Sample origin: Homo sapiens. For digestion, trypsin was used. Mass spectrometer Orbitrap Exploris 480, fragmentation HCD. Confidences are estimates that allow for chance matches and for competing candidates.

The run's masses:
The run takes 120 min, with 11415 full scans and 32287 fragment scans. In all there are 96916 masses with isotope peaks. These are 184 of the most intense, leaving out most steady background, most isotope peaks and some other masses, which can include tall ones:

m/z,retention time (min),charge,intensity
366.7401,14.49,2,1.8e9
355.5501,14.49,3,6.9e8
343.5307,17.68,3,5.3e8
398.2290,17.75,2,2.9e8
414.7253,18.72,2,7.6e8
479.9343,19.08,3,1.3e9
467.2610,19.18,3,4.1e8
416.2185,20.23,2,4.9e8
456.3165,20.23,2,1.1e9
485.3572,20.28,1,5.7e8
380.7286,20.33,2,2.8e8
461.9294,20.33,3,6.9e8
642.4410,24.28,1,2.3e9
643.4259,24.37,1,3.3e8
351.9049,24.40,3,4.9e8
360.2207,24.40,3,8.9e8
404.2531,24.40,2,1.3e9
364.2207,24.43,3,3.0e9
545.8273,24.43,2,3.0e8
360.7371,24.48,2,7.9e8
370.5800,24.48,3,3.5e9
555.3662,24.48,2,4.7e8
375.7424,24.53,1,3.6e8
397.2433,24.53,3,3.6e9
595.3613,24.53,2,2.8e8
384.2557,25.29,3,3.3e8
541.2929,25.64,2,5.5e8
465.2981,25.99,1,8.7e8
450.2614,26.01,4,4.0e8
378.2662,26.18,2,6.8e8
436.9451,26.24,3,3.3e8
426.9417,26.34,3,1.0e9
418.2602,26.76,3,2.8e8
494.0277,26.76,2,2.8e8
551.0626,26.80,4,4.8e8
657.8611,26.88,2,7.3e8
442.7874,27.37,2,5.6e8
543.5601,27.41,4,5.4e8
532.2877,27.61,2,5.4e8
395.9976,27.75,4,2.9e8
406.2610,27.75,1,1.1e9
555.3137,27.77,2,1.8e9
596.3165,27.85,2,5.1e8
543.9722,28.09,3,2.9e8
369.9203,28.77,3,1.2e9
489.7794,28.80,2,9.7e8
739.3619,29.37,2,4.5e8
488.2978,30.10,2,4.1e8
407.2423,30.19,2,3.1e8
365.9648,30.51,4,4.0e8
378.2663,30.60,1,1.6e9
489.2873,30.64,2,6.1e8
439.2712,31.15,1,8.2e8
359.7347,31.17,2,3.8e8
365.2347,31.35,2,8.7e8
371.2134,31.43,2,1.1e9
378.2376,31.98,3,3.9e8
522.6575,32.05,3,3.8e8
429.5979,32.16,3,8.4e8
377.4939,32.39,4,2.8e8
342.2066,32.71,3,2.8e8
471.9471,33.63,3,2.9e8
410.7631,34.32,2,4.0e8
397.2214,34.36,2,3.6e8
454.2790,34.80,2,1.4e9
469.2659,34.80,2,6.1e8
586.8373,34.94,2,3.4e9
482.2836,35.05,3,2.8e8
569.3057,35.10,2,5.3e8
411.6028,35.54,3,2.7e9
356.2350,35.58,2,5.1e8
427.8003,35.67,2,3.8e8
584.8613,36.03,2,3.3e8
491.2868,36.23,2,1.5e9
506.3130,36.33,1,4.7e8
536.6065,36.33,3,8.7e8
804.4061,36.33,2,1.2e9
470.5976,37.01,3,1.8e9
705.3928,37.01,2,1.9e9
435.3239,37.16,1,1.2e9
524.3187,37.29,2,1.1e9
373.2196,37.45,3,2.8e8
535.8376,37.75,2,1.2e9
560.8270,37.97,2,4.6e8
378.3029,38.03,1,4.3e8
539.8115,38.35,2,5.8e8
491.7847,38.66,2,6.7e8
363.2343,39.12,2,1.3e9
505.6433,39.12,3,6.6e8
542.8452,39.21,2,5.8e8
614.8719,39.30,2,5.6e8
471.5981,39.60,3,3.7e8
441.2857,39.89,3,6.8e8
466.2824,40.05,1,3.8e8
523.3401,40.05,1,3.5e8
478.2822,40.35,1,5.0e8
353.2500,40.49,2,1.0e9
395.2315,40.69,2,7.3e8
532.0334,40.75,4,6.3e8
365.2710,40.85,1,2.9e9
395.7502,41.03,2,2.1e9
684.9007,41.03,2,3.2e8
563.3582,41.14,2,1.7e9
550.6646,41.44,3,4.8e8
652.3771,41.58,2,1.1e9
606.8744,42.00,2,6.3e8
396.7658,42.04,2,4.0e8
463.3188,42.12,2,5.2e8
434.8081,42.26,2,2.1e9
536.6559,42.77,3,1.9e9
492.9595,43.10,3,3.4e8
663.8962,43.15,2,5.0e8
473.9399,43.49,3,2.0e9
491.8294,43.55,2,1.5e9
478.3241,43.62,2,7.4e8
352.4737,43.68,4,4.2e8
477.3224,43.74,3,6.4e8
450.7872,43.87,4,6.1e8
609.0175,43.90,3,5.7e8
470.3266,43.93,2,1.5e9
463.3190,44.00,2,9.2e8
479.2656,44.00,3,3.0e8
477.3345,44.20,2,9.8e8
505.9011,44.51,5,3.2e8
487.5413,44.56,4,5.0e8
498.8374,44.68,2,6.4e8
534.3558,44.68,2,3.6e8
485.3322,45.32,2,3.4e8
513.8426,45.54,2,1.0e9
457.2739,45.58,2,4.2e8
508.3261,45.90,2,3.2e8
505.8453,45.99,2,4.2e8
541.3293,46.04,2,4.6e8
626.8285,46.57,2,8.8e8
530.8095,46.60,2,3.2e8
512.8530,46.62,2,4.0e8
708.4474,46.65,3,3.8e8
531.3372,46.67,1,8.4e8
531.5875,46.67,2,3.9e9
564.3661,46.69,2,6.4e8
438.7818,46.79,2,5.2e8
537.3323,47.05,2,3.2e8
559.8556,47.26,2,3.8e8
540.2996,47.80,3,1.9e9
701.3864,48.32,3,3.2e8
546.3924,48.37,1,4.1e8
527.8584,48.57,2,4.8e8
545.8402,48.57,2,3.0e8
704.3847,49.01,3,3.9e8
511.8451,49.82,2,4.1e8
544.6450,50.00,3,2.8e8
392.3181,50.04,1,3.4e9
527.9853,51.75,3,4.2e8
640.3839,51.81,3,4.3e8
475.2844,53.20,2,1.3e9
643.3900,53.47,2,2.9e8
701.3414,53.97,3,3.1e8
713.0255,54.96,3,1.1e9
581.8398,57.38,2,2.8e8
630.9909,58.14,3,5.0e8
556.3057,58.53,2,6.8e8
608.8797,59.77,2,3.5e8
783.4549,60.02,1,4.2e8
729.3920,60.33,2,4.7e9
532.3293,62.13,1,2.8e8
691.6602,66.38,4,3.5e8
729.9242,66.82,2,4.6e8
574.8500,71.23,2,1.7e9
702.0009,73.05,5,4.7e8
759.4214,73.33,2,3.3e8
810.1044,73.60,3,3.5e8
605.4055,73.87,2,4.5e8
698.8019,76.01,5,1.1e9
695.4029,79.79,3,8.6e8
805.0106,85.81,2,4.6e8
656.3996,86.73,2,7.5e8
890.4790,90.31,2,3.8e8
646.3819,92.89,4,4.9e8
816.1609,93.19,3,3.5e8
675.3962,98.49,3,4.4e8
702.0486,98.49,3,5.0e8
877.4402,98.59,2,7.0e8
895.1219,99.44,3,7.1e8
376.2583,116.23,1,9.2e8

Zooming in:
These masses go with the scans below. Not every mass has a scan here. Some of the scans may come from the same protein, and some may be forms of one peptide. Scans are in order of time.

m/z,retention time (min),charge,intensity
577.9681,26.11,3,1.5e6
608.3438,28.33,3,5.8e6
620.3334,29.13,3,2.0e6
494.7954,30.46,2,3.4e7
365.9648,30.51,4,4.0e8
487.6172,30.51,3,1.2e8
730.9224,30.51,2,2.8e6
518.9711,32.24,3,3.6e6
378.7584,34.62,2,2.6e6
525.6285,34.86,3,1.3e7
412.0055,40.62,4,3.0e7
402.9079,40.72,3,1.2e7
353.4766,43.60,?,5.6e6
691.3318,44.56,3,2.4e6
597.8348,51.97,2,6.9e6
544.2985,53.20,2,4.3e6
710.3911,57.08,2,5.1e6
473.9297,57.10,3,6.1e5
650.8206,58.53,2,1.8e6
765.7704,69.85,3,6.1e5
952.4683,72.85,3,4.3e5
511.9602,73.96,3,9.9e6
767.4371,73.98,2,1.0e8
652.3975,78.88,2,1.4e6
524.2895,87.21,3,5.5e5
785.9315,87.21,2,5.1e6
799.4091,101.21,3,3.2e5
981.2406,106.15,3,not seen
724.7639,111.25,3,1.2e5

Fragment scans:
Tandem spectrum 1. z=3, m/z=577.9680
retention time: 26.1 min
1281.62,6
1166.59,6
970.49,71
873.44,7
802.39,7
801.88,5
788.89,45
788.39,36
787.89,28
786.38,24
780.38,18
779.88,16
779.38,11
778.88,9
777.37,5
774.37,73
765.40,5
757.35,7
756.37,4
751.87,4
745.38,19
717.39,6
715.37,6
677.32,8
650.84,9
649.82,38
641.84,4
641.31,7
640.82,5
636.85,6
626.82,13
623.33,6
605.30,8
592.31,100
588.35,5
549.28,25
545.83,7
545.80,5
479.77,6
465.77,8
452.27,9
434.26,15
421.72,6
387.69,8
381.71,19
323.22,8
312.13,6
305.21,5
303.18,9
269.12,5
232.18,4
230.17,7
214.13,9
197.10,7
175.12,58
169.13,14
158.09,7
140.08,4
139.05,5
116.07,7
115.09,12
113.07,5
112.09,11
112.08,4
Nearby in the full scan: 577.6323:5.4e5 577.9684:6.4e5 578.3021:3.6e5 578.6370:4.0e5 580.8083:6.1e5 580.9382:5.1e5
ID: [TMTpro]-EDGRPVPSGTQ[Deamidated]QR - good, 90%; alternatively [TMTpro]-EDGRPVPSGTQQ[Deamidated]R - speculative, 5%
Localization is not certain.
Source protein: Basement membrane-specific heparan sulfate proteoglycan core protein (HSPG2, P98160)
What each peak is (top candidate): y11++ (592.31), y7 (774.37), y9 (970.49), y1 (175.12), y12++ (649.82), b2 (549.28), b4++ (381.71), b4-NH3 (745.38), b1 (434.26), Imm-R-NH3 (112.09), b10++ (650.84), int GR (214.13), y2 (303.18), y7++ (387.69), y6 (677.32), y12-NH3++ (641.31), y7-NH3 (757.35), y8 (873.44), y1-NH3 (158.09), b11++ (715.37), b6++ (479.77), y11-NH3 (1166.59), b5-NH3++ (421.72), y12-NH3 (1281.62), cleaved tag (305.21), y12-H2O++ (640.82), b10-H2O++ (641.84)

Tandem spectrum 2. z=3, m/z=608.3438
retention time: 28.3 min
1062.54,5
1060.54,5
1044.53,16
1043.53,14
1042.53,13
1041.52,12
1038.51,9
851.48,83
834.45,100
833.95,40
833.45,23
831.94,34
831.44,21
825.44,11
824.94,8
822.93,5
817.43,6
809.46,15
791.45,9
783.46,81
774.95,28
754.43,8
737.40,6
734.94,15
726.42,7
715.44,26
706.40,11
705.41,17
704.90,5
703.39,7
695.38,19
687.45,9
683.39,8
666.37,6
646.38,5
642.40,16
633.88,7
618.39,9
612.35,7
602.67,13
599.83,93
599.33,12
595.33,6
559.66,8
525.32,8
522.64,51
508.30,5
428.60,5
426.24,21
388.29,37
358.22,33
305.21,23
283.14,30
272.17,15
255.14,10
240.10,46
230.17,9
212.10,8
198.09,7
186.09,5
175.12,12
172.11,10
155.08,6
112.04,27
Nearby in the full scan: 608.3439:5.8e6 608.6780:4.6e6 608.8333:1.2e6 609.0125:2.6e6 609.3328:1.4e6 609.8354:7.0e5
ID: [Acetyl]-SQPGQK[TMTpro]PAASPRPR - firm, 99%
Source protein: Isoform 5 of Calpastatin (CAST, P20810-5)
What each peak is: y8-NH3 (834.45), y8 (851.48), y12++ (783.46), y12+++ (522.64), b2-H2O (240.10), int QPG (283.14), y12-NH3++ (774.95), int PGQK[TMTpro] (715.44), cleaved tag (305.21), y8++ (426.24), y9++ (642.40), y11++ (734.94), y2 (272.17), precursor-NH3+++ (602.67), y1 (175.12), y2-NH3 (255.14), int GQK[TMTpro] (618.39), y4 (525.32), y6 (683.39), y7 (754.43), y11-NH3++ (726.42), y9-NH3++ (633.88), y5 (612.35), y6-NH3 (666.37), y5-NH3 (595.33), int PG (155.08), y7-NH3 (737.40), int GQ (186.09), y4-NH3 (508.30)

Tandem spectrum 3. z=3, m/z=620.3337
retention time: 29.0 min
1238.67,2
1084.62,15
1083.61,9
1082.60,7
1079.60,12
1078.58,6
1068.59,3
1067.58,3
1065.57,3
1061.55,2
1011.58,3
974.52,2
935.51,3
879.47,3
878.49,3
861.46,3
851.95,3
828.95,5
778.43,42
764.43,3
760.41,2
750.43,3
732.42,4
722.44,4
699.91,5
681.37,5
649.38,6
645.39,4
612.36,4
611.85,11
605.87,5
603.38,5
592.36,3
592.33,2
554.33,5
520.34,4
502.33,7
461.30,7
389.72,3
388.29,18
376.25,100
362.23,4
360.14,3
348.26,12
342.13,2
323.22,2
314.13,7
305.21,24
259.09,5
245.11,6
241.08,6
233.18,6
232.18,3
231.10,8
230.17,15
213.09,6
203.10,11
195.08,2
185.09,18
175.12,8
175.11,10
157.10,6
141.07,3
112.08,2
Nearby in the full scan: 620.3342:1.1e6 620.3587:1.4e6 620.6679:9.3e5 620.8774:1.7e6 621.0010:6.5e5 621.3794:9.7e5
ID: TTEETSK[TMTpro]PK[TMTpro]DD - firm, 99%
Source protein: Isoform 5 of Calpastatin (CAST, P20810-5) (or a close relative)
What each peak is: y4 (778.43), cleaved tag (305.21), b2-H2O (185.09), b2 (203.10), a2 (175.11), b3-H2O (314.13), y6++ (649.38), y7++ (699.91), y5++ (605.87), y9++ (828.95), y3 (681.37), int PK[TMTpro]D (645.39), int ETSK[TMTpro] (750.43), y8++ (764.43), y4++ (389.72), y10++ (879.47), int TEE (360.14), y4-H2O (760.41), int TEE-H2O (342.13)

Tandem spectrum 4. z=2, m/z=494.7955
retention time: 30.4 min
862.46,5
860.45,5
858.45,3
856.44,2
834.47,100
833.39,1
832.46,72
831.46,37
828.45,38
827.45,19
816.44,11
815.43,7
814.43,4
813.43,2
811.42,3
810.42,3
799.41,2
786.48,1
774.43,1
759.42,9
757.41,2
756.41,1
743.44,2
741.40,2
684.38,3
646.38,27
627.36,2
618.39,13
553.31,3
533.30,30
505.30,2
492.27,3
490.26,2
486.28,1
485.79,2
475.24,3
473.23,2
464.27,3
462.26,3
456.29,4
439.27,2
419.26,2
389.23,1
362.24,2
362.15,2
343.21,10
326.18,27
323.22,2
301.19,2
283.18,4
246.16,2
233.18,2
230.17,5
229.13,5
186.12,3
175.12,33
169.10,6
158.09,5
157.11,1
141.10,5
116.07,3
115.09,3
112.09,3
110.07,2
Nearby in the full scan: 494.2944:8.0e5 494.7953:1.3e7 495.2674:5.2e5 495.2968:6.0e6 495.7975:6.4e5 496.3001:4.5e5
ID: [TMTpro]-GGNLPAR - firm, 99%
Source protein: Basement membrane-specific heparan sulfate proteoglycan core protein (HSPG2, P98160)
What each peak is: y1 (175.12), b3 (533.30), b4 (646.38), y3-NH3 (326.18), a4 (618.39), y3 (343.21), y1-NH3 (158.09), y2-NH3 (229.13), y4 (456.29), Imm-R-NH3 (112.09), y5-NH3 (553.31), a3 (505.30), y4-NH3 (439.27), b2 (419.26), y6 (627.36), precursor-H2O++ (485.79), y2 (246.16), b5 (743.44), b1 (362.24), precursor-NH3++ (486.28), y1-H2O (157.11)

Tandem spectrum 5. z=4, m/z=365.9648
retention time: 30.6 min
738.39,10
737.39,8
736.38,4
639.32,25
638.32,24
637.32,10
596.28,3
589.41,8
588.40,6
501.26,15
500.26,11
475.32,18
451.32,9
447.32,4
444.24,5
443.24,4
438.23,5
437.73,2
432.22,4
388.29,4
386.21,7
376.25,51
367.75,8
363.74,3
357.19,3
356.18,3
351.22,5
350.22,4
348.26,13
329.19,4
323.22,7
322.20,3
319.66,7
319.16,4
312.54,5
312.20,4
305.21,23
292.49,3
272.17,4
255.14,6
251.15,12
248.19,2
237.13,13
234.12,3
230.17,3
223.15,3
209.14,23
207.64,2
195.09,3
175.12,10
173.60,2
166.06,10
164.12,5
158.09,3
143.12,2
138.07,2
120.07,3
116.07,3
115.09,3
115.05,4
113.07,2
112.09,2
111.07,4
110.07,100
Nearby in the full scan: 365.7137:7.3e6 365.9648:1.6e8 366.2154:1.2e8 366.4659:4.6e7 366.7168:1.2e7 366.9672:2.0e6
ID: [TMTpro]-AVLHVHGGGGPR - firm, 99%
Source protein: Basement membrane-specific heparan sulfate proteoglycan core protein (HSPG2, P98160)
What each peak is: Imm-H (110.07), b1 (376.25), cleaved tag (305.21), int HV-CO (209.14), b2 (475.32), int HV (237.13), a1 (348.26), int LH (251.15), y6 (500.26), y7 (637.32), y1 (175.12), y4 (386.21), y2-NH3 (255.14), b3 (588.40), y2 (272.17), int VLH (350.22), y7++ (319.16), y8 (736.38), y5 (443.24), int GG (115.05), a2 (447.32), y3 (329.19), int LH-CO (223.15), y1-NH3 (158.09), int HG (195.09), Imm-R-NH3 (112.09)

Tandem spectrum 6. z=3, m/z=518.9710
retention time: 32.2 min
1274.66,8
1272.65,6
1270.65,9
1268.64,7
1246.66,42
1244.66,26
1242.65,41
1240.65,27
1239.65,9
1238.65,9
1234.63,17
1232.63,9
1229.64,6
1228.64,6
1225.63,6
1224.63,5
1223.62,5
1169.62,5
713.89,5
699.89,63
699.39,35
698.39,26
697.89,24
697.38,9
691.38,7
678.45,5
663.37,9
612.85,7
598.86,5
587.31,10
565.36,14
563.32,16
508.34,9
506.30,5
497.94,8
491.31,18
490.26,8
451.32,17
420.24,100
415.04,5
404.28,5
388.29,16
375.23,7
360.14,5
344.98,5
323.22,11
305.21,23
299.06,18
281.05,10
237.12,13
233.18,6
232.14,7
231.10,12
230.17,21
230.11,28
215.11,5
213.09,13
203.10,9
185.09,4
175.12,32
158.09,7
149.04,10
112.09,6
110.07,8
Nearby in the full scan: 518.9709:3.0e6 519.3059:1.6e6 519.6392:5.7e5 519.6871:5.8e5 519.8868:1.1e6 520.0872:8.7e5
ID: [TMTpro]-C[Carbamidomethyl]K[TMTpro]NNVVGR - good, 90%
Source protein: Basement membrane-specific heparan sulfate proteoglycan core protein (HSPG2, P98160)
What each peak is: y1 (175.12), cleaved tag (305.21), b4++ (563.32), y1-NH3 (158.09), y2 (232.14), b5++ (612.85), Imm-R-NH3 (112.09), b3++ (506.30), y2-NH3 (215.11)

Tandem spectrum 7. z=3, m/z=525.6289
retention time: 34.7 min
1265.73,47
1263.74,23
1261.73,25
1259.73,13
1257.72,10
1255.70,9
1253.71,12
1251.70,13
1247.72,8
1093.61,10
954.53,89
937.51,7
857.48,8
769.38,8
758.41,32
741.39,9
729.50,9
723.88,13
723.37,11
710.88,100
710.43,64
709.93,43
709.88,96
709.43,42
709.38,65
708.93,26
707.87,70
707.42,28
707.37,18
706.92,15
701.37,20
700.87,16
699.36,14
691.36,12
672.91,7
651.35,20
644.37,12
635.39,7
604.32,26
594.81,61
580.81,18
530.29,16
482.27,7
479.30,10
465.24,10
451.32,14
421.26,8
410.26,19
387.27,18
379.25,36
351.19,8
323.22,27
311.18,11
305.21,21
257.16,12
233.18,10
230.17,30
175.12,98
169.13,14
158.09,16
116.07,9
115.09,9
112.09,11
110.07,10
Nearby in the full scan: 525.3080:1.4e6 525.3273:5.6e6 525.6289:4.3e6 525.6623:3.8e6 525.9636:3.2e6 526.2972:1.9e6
ID: [TMTpro]-C[Carbamidomethyl]RPVNQEIVR - firm, 99%
Source protein: Basement membrane-specific heparan sulfate proteoglycan core protein (HSPG2, P98160)
What each peak is: y1 (175.12), y8 (954.53), b7++ (594.81), y6 (758.41), b2-NH3 (604.32), cleaved tag (305.21), b8++ (651.35), b3-NH3 (701.37), y3 (387.27), b6++ (530.29), y1-NH3 (158.09), y5 (644.37), y2-NH3 (257.16), Imm-R-NH3 (112.09), b2++ (311.18), y9-NH3 (1093.61), b1 (465.24), y6-NH3 (741.39), b3-NH3++ (351.19), y7 (857.48), y8-NH3 (937.51)

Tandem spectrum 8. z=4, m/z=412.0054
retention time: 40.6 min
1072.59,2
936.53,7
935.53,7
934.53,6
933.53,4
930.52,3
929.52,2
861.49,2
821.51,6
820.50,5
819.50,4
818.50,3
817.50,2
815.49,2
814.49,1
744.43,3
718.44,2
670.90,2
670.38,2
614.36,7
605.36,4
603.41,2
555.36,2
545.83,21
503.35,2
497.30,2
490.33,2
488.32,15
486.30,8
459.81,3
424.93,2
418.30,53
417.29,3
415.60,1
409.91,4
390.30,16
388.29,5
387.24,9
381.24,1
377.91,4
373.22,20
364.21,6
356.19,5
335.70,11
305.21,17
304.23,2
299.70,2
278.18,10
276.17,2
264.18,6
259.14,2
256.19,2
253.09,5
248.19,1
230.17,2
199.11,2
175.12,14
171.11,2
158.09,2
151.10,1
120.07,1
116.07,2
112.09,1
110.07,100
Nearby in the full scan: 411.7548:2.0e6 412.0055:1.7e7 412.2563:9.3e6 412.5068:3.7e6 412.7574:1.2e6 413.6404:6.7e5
ID: [TMTpro]-LHN[Deamidated]GK[TMTpro]LPTR - firm, 99%
Source protein: Basement membrane-specific heparan sulfate proteoglycan core protein (HSPG2, P98160)
What each peak is: Imm-H (110.07), b1 (418.30), y7++ (545.83), y3 (373.22), cleaved tag (305.21), a1 (390.30), y6++ (488.32), y1 (175.12), b3++ (335.70), b2++ (278.18), b5+++ (387.24), y4 (486.30), y8++ (614.36), b4++ (364.21), y3-NH3 (356.19), int HN[Deamidated] (253.09), y8+++ (409.91), y8-H2O++ (605.36), y5++ (459.81), int N[Deamidated]GK[TMTpro]L (718.44), y1-NH3 (158.09), b2 (555.36), b3 (670.38), y2 (276.17), int GK[TMTpro]L (603.41), int GK[TMTpro] (490.33), b6+++ (424.93), int PT (199.11), y2-NH3 (259.14), int PT-CO (171.11), Imm-R-NH3 (112.09)

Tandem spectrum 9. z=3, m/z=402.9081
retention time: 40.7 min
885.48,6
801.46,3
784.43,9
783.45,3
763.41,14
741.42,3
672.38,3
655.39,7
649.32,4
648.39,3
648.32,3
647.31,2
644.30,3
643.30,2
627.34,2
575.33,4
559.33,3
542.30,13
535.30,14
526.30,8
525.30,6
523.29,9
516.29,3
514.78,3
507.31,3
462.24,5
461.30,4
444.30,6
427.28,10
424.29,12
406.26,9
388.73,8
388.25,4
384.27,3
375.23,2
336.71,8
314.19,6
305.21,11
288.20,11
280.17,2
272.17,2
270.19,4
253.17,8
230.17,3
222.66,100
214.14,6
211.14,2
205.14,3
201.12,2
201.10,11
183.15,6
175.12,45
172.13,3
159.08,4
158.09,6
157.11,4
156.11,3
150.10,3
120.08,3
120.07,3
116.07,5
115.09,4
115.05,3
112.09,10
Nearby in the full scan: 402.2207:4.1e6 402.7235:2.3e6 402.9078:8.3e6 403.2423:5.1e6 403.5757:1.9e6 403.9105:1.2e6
ID: [TMTpro]-TQ[Deamidated]LDLRR - firm, 99%
Source protein: Phospholipid transfer protein (PLTP, P55058)
What each peak is: y3++ (222.66), y1 (175.12), b4 (763.41), b2 (535.30), y4-NH3 (542.30), cleaved tag (305.21), Imm-R-NH3 (112.09), y3-NH3 (427.28), b1 (406.26), y6-NH3 (784.43), y5++ (336.71), y5-NH3 (655.39), y1-NH3 (158.09), y2-NH3 (314.19), y3-NH3++ (214.14), y3 (444.30), y1-H2O (157.11), int LR (270.19), a2 (507.31), y4 (559.33), b3 (648.39), y6 (801.46), y6-H2O (783.45), y4++ (280.17)

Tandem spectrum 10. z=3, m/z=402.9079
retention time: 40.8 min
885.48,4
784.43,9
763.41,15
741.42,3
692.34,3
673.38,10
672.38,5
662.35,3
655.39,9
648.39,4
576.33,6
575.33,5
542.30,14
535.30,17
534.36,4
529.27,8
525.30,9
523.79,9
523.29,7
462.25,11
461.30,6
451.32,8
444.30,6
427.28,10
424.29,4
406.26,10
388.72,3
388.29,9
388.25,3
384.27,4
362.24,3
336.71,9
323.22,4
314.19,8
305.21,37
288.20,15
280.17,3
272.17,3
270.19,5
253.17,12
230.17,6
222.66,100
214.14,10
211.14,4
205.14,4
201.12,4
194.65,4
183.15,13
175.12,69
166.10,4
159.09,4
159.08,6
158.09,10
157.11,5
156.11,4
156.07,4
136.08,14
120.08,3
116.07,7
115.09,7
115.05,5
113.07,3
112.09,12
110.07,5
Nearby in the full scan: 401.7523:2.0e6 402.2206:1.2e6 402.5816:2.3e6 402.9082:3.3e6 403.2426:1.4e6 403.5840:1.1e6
Same precursor as scan 9 and at about the same time. The peaks in common include that scan's b2, b3, b4, y1, y3, y3++, y4++ and y5++.
ID: [TMTpro]-TQ[Deamidated]LDLRR - firm, 99%
Source protein: Phospholipid transfer protein (PLTP, P55058)
What each peak is: y3++ (222.66), y1 (175.12), cleaved tag (305.21), b2 (535.30), b4 (763.41), y4-NH3 (542.30), Imm-R-NH3 (112.09), y3-NH3 (427.28), b1 (406.26), y3-NH3++ (214.14), y1-NH3 (158.09), y5++ (336.71), y6-NH3 (784.43), y5-NH3 (655.39), y2-NH3 (314.19), y3 (444.30), int LR (270.19), y1-H2O (157.11), b3 (648.39), y4++ (280.17)

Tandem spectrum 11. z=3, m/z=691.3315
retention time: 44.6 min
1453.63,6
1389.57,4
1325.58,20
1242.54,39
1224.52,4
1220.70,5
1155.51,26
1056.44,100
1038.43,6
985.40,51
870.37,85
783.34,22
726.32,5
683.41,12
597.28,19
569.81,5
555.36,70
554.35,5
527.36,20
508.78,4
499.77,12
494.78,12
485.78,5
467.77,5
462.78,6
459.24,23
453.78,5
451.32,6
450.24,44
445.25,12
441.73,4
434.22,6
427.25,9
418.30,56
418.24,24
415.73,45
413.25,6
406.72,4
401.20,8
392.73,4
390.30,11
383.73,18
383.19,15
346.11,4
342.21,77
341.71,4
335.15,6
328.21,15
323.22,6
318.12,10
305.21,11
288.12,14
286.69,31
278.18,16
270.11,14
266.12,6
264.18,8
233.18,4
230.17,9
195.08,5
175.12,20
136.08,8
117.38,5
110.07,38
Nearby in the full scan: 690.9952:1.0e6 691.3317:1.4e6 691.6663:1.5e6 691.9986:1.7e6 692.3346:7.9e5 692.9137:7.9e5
ID: [TMTpro]-LHQM[Oxidation]SVADSGEYVC[Carbamidomethyl]R - firm, 99%
Source protein: Basement membrane-specific heparan sulfate proteoglycan core protein (HSPG2, P98160)
What each peak is: y9 (1056.44), y7 (870.37), b3++ (342.21), b2 (555.36), b1 (418.30), y8 (985.40), b4++ (415.73), b5-H2O++ (450.24), y11 (1242.54), Imm-H (110.07), y10 (1155.51), b5++ (459.24), y6 (783.34), y12-CH4SO (1325.58), y1 (175.12), a2 (527.36), y4 (597.28), b2++ (278.18), b3 (683.41), b6-H2O++ (499.77), cleaved tag (305.21), a1 (390.30), y2-NH3 (318.12), Imm-Y (136.08), y2 (335.15), y13-CH4SO (1453.63), y3 (434.22), int HQ (266.12), y9-H2O (1038.43), y5 (726.32), y11-H2O (1224.52), b4-H2O++ (406.72), b6++ (508.78), y12 (1389.57)

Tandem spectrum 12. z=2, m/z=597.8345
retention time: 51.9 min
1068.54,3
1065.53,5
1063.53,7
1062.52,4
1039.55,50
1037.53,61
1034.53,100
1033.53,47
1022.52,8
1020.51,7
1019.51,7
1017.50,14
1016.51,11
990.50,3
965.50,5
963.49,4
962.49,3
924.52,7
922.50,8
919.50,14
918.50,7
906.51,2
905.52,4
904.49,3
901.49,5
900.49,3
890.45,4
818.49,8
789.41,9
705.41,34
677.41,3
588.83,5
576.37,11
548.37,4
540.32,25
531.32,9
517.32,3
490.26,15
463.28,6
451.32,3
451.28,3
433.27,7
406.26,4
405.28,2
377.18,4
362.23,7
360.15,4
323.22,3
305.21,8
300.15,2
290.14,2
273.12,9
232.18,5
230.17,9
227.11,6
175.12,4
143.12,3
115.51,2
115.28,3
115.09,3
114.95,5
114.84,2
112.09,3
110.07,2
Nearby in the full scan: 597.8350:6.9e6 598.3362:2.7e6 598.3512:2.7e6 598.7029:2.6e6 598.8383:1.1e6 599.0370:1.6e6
ID: [TMTpro]-TGLELSRD - firm, 99%
Source protein: Phospholipid transfer protein (PLTP, P55058)
What each peak is: b4 (705.41), y4 (490.26), b3 (576.37), y2-NH3 (273.12), b7++ (531.32), y7 (789.41), b5 (818.49), cleaved tag (305.21), b2 (463.28), precursor-H2O++ (588.83), y3-NH3 (360.15), b1 (406.26), b6 (905.52), a3 (548.37), y3 (377.18), a4 (677.41), Imm-R-NH3 (112.09), y2 (290.14), int GLE (300.15)

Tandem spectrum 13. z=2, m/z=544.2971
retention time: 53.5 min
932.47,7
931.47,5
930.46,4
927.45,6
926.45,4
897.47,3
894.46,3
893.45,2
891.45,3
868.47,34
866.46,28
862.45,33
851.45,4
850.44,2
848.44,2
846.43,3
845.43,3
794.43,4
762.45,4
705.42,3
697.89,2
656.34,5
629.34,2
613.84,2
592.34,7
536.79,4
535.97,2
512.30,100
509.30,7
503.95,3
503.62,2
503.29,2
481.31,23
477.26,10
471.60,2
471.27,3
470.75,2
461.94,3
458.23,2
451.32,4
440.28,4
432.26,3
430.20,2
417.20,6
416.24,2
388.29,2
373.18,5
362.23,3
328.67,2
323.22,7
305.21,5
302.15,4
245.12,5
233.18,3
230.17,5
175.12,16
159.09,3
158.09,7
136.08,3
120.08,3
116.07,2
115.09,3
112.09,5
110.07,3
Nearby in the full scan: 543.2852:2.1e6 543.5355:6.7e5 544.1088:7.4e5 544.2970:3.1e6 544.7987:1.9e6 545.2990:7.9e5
ID: [TMTpro]-GFM[Oxidation]LGSR - good, 95%
Source protein: Anthrax toxin receptor 2 (ANTXR2, P58335)
What each peak is: precursor-CH4SO++ (512.30), a2 (481.31), y1 (175.12), y1-NH3 (158.09), b3-CH4SO (592.34), b2 (509.30), Imm-R-NH3 (112.09), cleaved tag (305.21), b3 (656.34), y2-NH3 (245.12), b5-CH4SO (762.45), y3-NH3 (302.15), b4-CH4SO (705.42), b1 (362.23), y4 (432.26), Imm-F (120.08)

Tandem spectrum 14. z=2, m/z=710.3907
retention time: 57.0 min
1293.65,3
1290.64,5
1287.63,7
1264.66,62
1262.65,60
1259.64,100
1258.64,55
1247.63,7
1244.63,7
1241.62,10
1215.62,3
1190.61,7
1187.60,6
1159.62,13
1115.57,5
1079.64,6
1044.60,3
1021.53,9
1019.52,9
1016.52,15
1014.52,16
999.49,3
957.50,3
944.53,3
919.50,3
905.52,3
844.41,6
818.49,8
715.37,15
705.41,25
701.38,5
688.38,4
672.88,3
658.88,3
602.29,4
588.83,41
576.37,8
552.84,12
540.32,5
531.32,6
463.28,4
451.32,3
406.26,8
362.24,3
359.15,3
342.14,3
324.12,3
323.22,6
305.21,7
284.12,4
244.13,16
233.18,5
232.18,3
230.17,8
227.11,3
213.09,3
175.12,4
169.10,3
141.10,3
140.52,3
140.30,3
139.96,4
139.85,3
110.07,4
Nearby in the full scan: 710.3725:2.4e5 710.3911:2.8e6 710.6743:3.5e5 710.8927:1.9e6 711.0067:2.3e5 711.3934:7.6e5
Compared with scan 12, the neutral mass is about 225.11 Da heavier. Shared peaks include scan 12's b1, b2, b3, b4, b5, b6 and b7++. Shifted by that mass: that scan's y3 to 602.29 (y6 here), y4 to 715.37 (y7 here), y7 to 1014.52 (y10 here).
ID: [TMTpro]-TGLELSRDPAG - firm, 99%
Source protein: Phospholipid transfer protein (PLTP, P55058)
What each peak is: b8++ (588.83), b4 (705.41), y3 (244.13), y10 (1014.52), y7 (715.37), b8-NH3 (1159.62), b3 (576.37), b5 (818.49), b1 (406.26), cleaved tag (305.21), b7++ (531.32), y8 (844.41), precursor-H2O++ (701.38), b2 (463.28), int DPA (284.12), y6 (602.29), b6 (905.52), y9 (957.50), y4 (359.15), b10++ (672.88), b7-NH3 (1044.60)

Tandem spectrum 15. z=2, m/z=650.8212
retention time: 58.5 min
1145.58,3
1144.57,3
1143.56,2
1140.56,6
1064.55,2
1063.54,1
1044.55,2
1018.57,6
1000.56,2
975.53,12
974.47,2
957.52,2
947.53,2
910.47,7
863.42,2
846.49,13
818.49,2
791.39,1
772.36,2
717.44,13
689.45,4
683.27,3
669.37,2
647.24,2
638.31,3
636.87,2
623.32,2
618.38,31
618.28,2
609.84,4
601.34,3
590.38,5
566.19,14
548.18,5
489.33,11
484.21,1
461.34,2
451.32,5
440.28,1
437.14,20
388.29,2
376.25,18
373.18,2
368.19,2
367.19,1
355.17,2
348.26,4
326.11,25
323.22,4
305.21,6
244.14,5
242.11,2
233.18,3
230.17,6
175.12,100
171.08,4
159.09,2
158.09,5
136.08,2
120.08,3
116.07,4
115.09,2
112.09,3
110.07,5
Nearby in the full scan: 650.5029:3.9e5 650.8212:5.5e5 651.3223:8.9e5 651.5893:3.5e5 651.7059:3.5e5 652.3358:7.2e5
ID: [TMTpro]-ALEVEEC[Trioxidation]R - good, 90%
Source protein: Basement membrane-specific heparan sulfate proteoglycan core protein (HSPG2, P98160)
What each peak is: y1 (175.12), b3 (618.38), y2 (326.11), y3-H2O (437.14), b1 (376.25), y4-H2O (566.19), b4 (717.44), b5 (846.49), b6 (975.53), b2 (489.33), cleaved tag (305.21), y1-NH3 (158.09), a3 (590.38), a1 (348.26), a4 (689.45), Imm-R-NH3 (112.09), y5 (683.27), b6-H2O (957.52), a5 (818.49), a6 (947.53), a2 (461.34)

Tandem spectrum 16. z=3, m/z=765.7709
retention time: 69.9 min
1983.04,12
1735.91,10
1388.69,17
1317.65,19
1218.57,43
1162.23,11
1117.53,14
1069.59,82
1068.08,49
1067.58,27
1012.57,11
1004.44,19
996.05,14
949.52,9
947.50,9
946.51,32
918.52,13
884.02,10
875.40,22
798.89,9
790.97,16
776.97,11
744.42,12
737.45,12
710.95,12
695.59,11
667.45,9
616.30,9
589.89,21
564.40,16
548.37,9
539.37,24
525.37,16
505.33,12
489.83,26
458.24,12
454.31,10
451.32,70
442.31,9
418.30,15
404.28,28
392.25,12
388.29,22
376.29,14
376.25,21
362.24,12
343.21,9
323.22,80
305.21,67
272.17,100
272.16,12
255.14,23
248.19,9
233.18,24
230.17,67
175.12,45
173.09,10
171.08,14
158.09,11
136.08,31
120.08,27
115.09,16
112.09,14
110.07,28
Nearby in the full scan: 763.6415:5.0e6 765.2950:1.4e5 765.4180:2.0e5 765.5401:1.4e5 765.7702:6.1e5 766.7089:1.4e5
ID: no peptide assigned

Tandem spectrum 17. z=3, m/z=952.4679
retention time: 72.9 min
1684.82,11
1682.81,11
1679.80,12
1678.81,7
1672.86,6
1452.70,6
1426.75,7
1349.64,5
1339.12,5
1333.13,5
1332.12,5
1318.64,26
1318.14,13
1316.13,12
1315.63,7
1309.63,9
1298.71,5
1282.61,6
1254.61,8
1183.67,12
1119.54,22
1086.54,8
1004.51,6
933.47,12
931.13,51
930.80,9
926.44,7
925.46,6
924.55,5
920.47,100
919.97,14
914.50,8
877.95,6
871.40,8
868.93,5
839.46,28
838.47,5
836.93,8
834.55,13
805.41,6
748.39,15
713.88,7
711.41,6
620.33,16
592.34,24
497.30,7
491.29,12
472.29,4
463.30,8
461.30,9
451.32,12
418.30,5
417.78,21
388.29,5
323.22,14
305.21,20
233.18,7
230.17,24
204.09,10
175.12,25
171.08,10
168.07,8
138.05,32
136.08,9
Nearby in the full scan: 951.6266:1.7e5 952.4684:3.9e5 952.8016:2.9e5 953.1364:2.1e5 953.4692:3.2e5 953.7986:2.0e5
ID: [TMTpro]-WEQGQADYM[Oxidation]GADSFDNIK[TMTpro]R - firm, 99%
Source protein: Glycogenin-1 (GYG1, P46976)
What each peak is: precursor-CH4SO+++ (931.13), y1 (175.12), y7++ (592.34), b7 (1119.54), y4++ (417.78), cleaved tag (305.21), b2 (620.33), b3 (748.39), y4 (834.55), b1 (491.29), b5 (933.47), y7 (1183.67), Imm-Y (136.08), a8 (1254.61), y12-CH4SO++ (836.93), a1 (463.30), y10 (1426.75), y10++ (713.88), y13++ (926.44), y12-CH4SO (1672.86), b4 (805.41), b6 (1004.51), b8 (1282.61), y8 (1298.71), y12++ (868.93)

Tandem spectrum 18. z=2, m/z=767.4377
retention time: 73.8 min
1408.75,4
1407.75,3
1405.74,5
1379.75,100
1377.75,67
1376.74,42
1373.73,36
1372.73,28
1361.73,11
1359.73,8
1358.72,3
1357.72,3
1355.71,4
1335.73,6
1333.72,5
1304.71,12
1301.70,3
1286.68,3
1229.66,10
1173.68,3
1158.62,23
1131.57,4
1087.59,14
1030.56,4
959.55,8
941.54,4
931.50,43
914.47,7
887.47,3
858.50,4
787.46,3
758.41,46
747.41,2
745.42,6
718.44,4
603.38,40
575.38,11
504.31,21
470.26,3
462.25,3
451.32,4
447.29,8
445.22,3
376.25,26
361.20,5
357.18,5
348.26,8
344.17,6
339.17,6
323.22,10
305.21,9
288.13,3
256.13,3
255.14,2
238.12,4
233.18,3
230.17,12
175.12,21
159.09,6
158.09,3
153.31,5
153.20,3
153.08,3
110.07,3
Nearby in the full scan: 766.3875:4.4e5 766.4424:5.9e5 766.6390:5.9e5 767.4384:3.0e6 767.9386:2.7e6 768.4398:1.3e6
ID: [TMTpro]-AAGVPSATITWR - firm, 99%
Source protein: Basement membrane-specific heparan sulfate proteoglycan core protein (HSPG2, P98160)
What each peak is: y8 (931.50), b4 (603.38), b1 (376.25), y11 (1158.62), b3 (504.31), y1 (175.12), y10 (1087.59), a4 (575.38), cleaved tag (305.21), a1 (348.26), b2 (447.29), b8 (959.55), y8-NH3 (914.47), y2-NH3 (344.17), Imm-W (159.09), y2 (361.20), int PSAT (357.18), b8-H2O (941.54), y9 (1030.56), int PSA-H2O (238.12), b7 (858.50), y3 (462.25), y3-NH3 (445.22), int PSATI (470.26), y1-NH3 (158.09), b6 (787.46), b10 (1173.68), int PSA (256.13), y6 (747.41)

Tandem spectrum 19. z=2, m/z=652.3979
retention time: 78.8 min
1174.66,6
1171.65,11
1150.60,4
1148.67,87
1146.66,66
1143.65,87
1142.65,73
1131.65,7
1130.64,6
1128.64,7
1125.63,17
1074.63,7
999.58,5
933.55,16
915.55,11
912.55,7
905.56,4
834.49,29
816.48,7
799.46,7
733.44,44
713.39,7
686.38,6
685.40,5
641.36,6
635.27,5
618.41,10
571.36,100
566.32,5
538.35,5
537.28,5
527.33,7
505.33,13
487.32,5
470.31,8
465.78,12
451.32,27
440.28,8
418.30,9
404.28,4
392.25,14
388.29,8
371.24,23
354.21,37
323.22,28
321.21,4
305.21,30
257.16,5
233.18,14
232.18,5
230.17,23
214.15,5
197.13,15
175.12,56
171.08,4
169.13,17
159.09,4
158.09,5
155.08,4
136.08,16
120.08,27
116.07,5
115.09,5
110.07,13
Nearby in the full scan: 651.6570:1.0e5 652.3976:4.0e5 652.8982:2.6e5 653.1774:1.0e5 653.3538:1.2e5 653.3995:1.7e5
ID: [TMTpro]-SLLDTVPVR - firm, 99%
Source protein: Phospholipid transfer protein (PLTP, P55058)
What each peak is: y5 (571.36), y1 (175.12), b4 (733.44), y3-NH3 (354.21), cleaved tag (305.21), b5 (834.49), y3 (371.24), b6 (933.55), b1 (392.25), b2 (505.33), b6-H2O (915.55), b3 (618.41), y4 (470.31), b5-H2O (816.48), y8 (912.55), y7 (799.46), y6 (686.38), y2-NH3 (257.16), b2-H2O (487.32), y1-NH3 (158.09), a6 (905.56)

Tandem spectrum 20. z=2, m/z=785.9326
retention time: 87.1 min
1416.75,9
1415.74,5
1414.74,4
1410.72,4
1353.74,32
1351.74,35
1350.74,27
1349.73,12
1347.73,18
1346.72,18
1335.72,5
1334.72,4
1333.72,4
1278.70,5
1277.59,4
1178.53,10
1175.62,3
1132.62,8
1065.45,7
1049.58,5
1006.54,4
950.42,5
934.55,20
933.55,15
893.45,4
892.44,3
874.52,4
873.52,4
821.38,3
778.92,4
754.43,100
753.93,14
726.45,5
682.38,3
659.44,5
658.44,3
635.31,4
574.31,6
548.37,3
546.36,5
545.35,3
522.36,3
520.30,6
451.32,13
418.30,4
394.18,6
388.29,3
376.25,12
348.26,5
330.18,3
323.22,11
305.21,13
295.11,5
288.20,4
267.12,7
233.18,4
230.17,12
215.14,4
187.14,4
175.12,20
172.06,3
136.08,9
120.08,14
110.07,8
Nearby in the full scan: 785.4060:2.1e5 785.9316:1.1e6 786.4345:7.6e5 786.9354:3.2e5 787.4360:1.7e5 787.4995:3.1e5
ID: [TMTpro]-AM[Oxidation]DFNGILTIR - good, 90%
Source protein: Basement membrane-specific heparan sulfate proteoglycan core protein (HSPG2, P98160)
What each peak is: y1 (175.12), y8 (933.55), Imm-F (120.08), precursor-CH4SO++ (753.93), cleaved tag (305.21), b1 (376.25), b3-CH4SO (574.31), a1 (348.26), y2 (288.20), b6-CH4SO (892.44)

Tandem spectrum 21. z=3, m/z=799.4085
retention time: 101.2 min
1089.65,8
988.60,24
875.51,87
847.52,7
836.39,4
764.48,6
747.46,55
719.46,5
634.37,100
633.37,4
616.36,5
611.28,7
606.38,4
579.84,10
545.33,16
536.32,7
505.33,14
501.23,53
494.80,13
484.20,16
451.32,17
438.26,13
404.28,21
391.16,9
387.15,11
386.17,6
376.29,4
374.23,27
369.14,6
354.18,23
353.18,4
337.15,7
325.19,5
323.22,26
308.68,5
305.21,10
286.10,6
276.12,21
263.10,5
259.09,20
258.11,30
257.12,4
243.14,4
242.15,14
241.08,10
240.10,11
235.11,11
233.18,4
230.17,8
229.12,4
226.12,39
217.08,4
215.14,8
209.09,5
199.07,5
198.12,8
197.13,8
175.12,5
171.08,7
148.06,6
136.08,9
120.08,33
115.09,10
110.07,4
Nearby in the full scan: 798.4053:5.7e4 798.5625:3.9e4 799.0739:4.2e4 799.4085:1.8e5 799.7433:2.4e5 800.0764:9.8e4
ID: [TMTpro]-VTELQLTSSELDFQPQQE - firm, 99%
Source protein: Phospholipid transfer protein (PLTP, P55058)
What each peak is: b3 (634.37), b5 (875.51), b4 (747.46), y4 (501.23), int QP (226.12), Imm-F (120.08), y2-H2O (258.11), b6 (988.60), int QPQ (354.18), y2 (276.12), b1 (404.28), y2-NH3 (259.09), y4-NH3 (484.20), b2 (505.33), int LQ (242.15), int DF-CO (235.11), y3-NH3 (387.15), cleaved tag (305.21), int DFQ (391.16), b7 (1089.65), int LT (215.14), int QP-CO (198.12), int LT-H2O (197.13), a5 (847.52), y5-H2O (611.28), y1 (148.06), y3-H2O (386.17), a4 (719.46), int DF (263.10), int SE-H2O (199.07), b3-H2O (616.36), a1 (376.29), int LD (229.12), int QQ (257.12), a3 (606.38), int SE (217.08)

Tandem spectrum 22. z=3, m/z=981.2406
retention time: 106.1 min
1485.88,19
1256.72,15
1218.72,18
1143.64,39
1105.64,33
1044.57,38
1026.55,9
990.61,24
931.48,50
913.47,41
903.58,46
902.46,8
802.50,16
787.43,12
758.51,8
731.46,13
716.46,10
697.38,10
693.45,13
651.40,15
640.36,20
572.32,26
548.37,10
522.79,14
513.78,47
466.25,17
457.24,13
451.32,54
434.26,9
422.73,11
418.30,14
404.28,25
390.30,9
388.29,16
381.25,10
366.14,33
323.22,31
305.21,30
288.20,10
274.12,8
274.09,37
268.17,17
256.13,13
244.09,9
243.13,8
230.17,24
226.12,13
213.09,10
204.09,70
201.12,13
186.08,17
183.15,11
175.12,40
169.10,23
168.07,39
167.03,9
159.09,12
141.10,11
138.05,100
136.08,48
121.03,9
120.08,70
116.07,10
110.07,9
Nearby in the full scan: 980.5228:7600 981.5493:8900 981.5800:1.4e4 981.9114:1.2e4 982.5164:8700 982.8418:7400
ID: [TMTpro]-ATYFGSIVLLSPAVIDSPLK[TMTpro]LE - firm, 99%
Source protein: Phospholipid transfer protein (PLTP, P55058)
What each peak is: Imm-F (120.08), b6 (931.48), Imm-Y (136.08), y5 (903.58), b6-H2O (913.47), b8 (1143.64), b7 (1044.57), y7 (1105.64), cleaved tag (305.21), y6 (990.61), b3 (640.36), y11 (1485.88), y8 (1218.72), int PAV (268.17), b9 (1256.72), int SPA (256.13), y3 (693.45), b4 (787.43), int PAVI (381.25), b7-H2O (1026.55), y2-H2O (243.13)

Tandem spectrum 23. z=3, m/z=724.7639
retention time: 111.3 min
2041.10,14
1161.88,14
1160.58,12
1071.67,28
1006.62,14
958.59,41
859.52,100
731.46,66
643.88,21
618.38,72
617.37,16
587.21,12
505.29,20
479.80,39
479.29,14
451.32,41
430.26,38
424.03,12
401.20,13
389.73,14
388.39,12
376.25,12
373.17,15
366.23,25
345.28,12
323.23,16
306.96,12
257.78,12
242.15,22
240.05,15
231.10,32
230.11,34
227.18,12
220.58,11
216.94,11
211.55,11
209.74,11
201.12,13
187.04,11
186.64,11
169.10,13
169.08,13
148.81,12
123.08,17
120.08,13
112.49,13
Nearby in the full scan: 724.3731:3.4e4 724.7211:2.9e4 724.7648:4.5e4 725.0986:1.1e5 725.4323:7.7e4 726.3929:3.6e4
ID: [TMTpro]-AELLQVLQSLEAVLIQT - good, 90%
Source protein: Basement membrane-specific heparan sulfate proteoglycan core protein (HSPG2, P98160)
What each peak is: b5 (859.52), b3 (618.38), b4 (731.46), b6 (958.59), y2-H2O (230.11), y2-NH3 (231.10), b7 (1071.67), int LQ (242.15), b2 (505.29), int SLEA (401.20), int SL (201.12), int LL (227.18), b1 (376.25)

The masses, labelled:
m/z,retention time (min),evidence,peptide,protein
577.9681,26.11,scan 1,[TMTpro]-EDGRPVPSGTQ[Deamidated]QR (site uncertain),HSPG2
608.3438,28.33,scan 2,[Acetyl]-SQPGQK[TMTpro]PAASPRPR,CAST
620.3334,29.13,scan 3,TTEETSK[TMTpro]PK[TMTpro]DD,CAST (or a close relative)
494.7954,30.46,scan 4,[TMTpro]-GGNLPAR,HSPG2
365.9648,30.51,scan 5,[TMTpro]-AVLHVHGGGGPR,HSPG2
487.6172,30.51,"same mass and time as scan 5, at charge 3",[TMTpro]-AVLHVHGGGGPR,HSPG2
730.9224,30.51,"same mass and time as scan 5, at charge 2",[TMTpro]-AVLHVHGGGGPR,HSPG2
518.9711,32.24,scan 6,[TMTpro]-C[Carbamidomethyl]K[TMTpro]NNVVGR,HSPG2
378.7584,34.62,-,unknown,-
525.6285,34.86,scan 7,[TMTpro]-C[Carbamidomethyl]RPVNQEIVR,HSPG2
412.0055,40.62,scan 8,[TMTpro]-LHN[Deamidated]GK[TMTpro]LPTR,HSPG2
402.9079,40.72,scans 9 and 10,[TMTpro]-TQ[Deamidated]LDLRR,PLTP
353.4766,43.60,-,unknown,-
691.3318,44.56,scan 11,[TMTpro]-LHQM[Oxidation]SVADSGEYVC[Carbamidomethyl]R,HSPG2
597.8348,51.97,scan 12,[TMTpro]-TGLELSRD,PLTP
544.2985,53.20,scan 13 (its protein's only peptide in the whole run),[TMTpro]-GFM[Oxidation]LGSR,ANTXR2 (rests on one peptide)
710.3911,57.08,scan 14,[TMTpro]-TGLELSRDPAG,PLTP
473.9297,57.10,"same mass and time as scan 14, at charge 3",[TMTpro]-TGLELSRDPAG,PLTP
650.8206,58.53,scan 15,[TMTpro]-ALEVEEC[Trioxidation]R,HSPG2
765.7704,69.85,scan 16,unknown,-
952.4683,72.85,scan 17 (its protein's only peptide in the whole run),[TMTpro]-WEQGQADYM[Oxidation]GADSFDNIK[TMTpro]R,GYG1 (rests on one peptide)
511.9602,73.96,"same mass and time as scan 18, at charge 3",[TMTpro]-AAGVPSATITWR,HSPG2
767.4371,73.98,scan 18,[TMTpro]-AAGVPSATITWR,HSPG2
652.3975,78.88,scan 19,[TMTpro]-SLLDTVPVR,PLTP
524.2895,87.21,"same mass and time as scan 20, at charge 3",[TMTpro]-AM[Oxidation]DFNGILTIR,HSPG2
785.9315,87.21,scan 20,[TMTpro]-AM[Oxidation]DFNGILTIR,HSPG2
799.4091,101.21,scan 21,[TMTpro]-VTELQLTSSELDFQPQQE,PLTP
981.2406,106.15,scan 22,[TMTpro]-ATYFGSIVLLSPAVIDSPLK[TMTpro]LE,PLTP
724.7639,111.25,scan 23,[TMTpro]-AELLQVLQSLEAVLIQT,HSPG2

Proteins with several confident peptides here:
- Scans 1, 4, 5, 6, 7, 8, 11, 15, 18, 20 and 23: 11 peptides of Basement membrane-specific heparan sulfate proteoglycan core protein (HSPG2, P98160). These scans cover residues 680-696, 869-878, 894-901, 1524-1531, 1713-1725, 1809-1828, 1946-1957, 1979-1990, 2683-2697 and 2864-2870 of its 4391 residues.
- Scans 2 and 3: 2 peptides of Isoform 5 of Calpastatin (CAST, P20810-5). These scans cover residues 2-15 and 746-756 of its 756 residues. 1 of the peptides could also come from a close relative.
- Scans 9, 10, 12, 14, 19, 21 and 22: 6 peptides of Phospholipid transfer protein (PLTP, P55058). These scans cover residues 70-87, 127-137, 198-206, 305-326 and 386-392 of its 493 residues.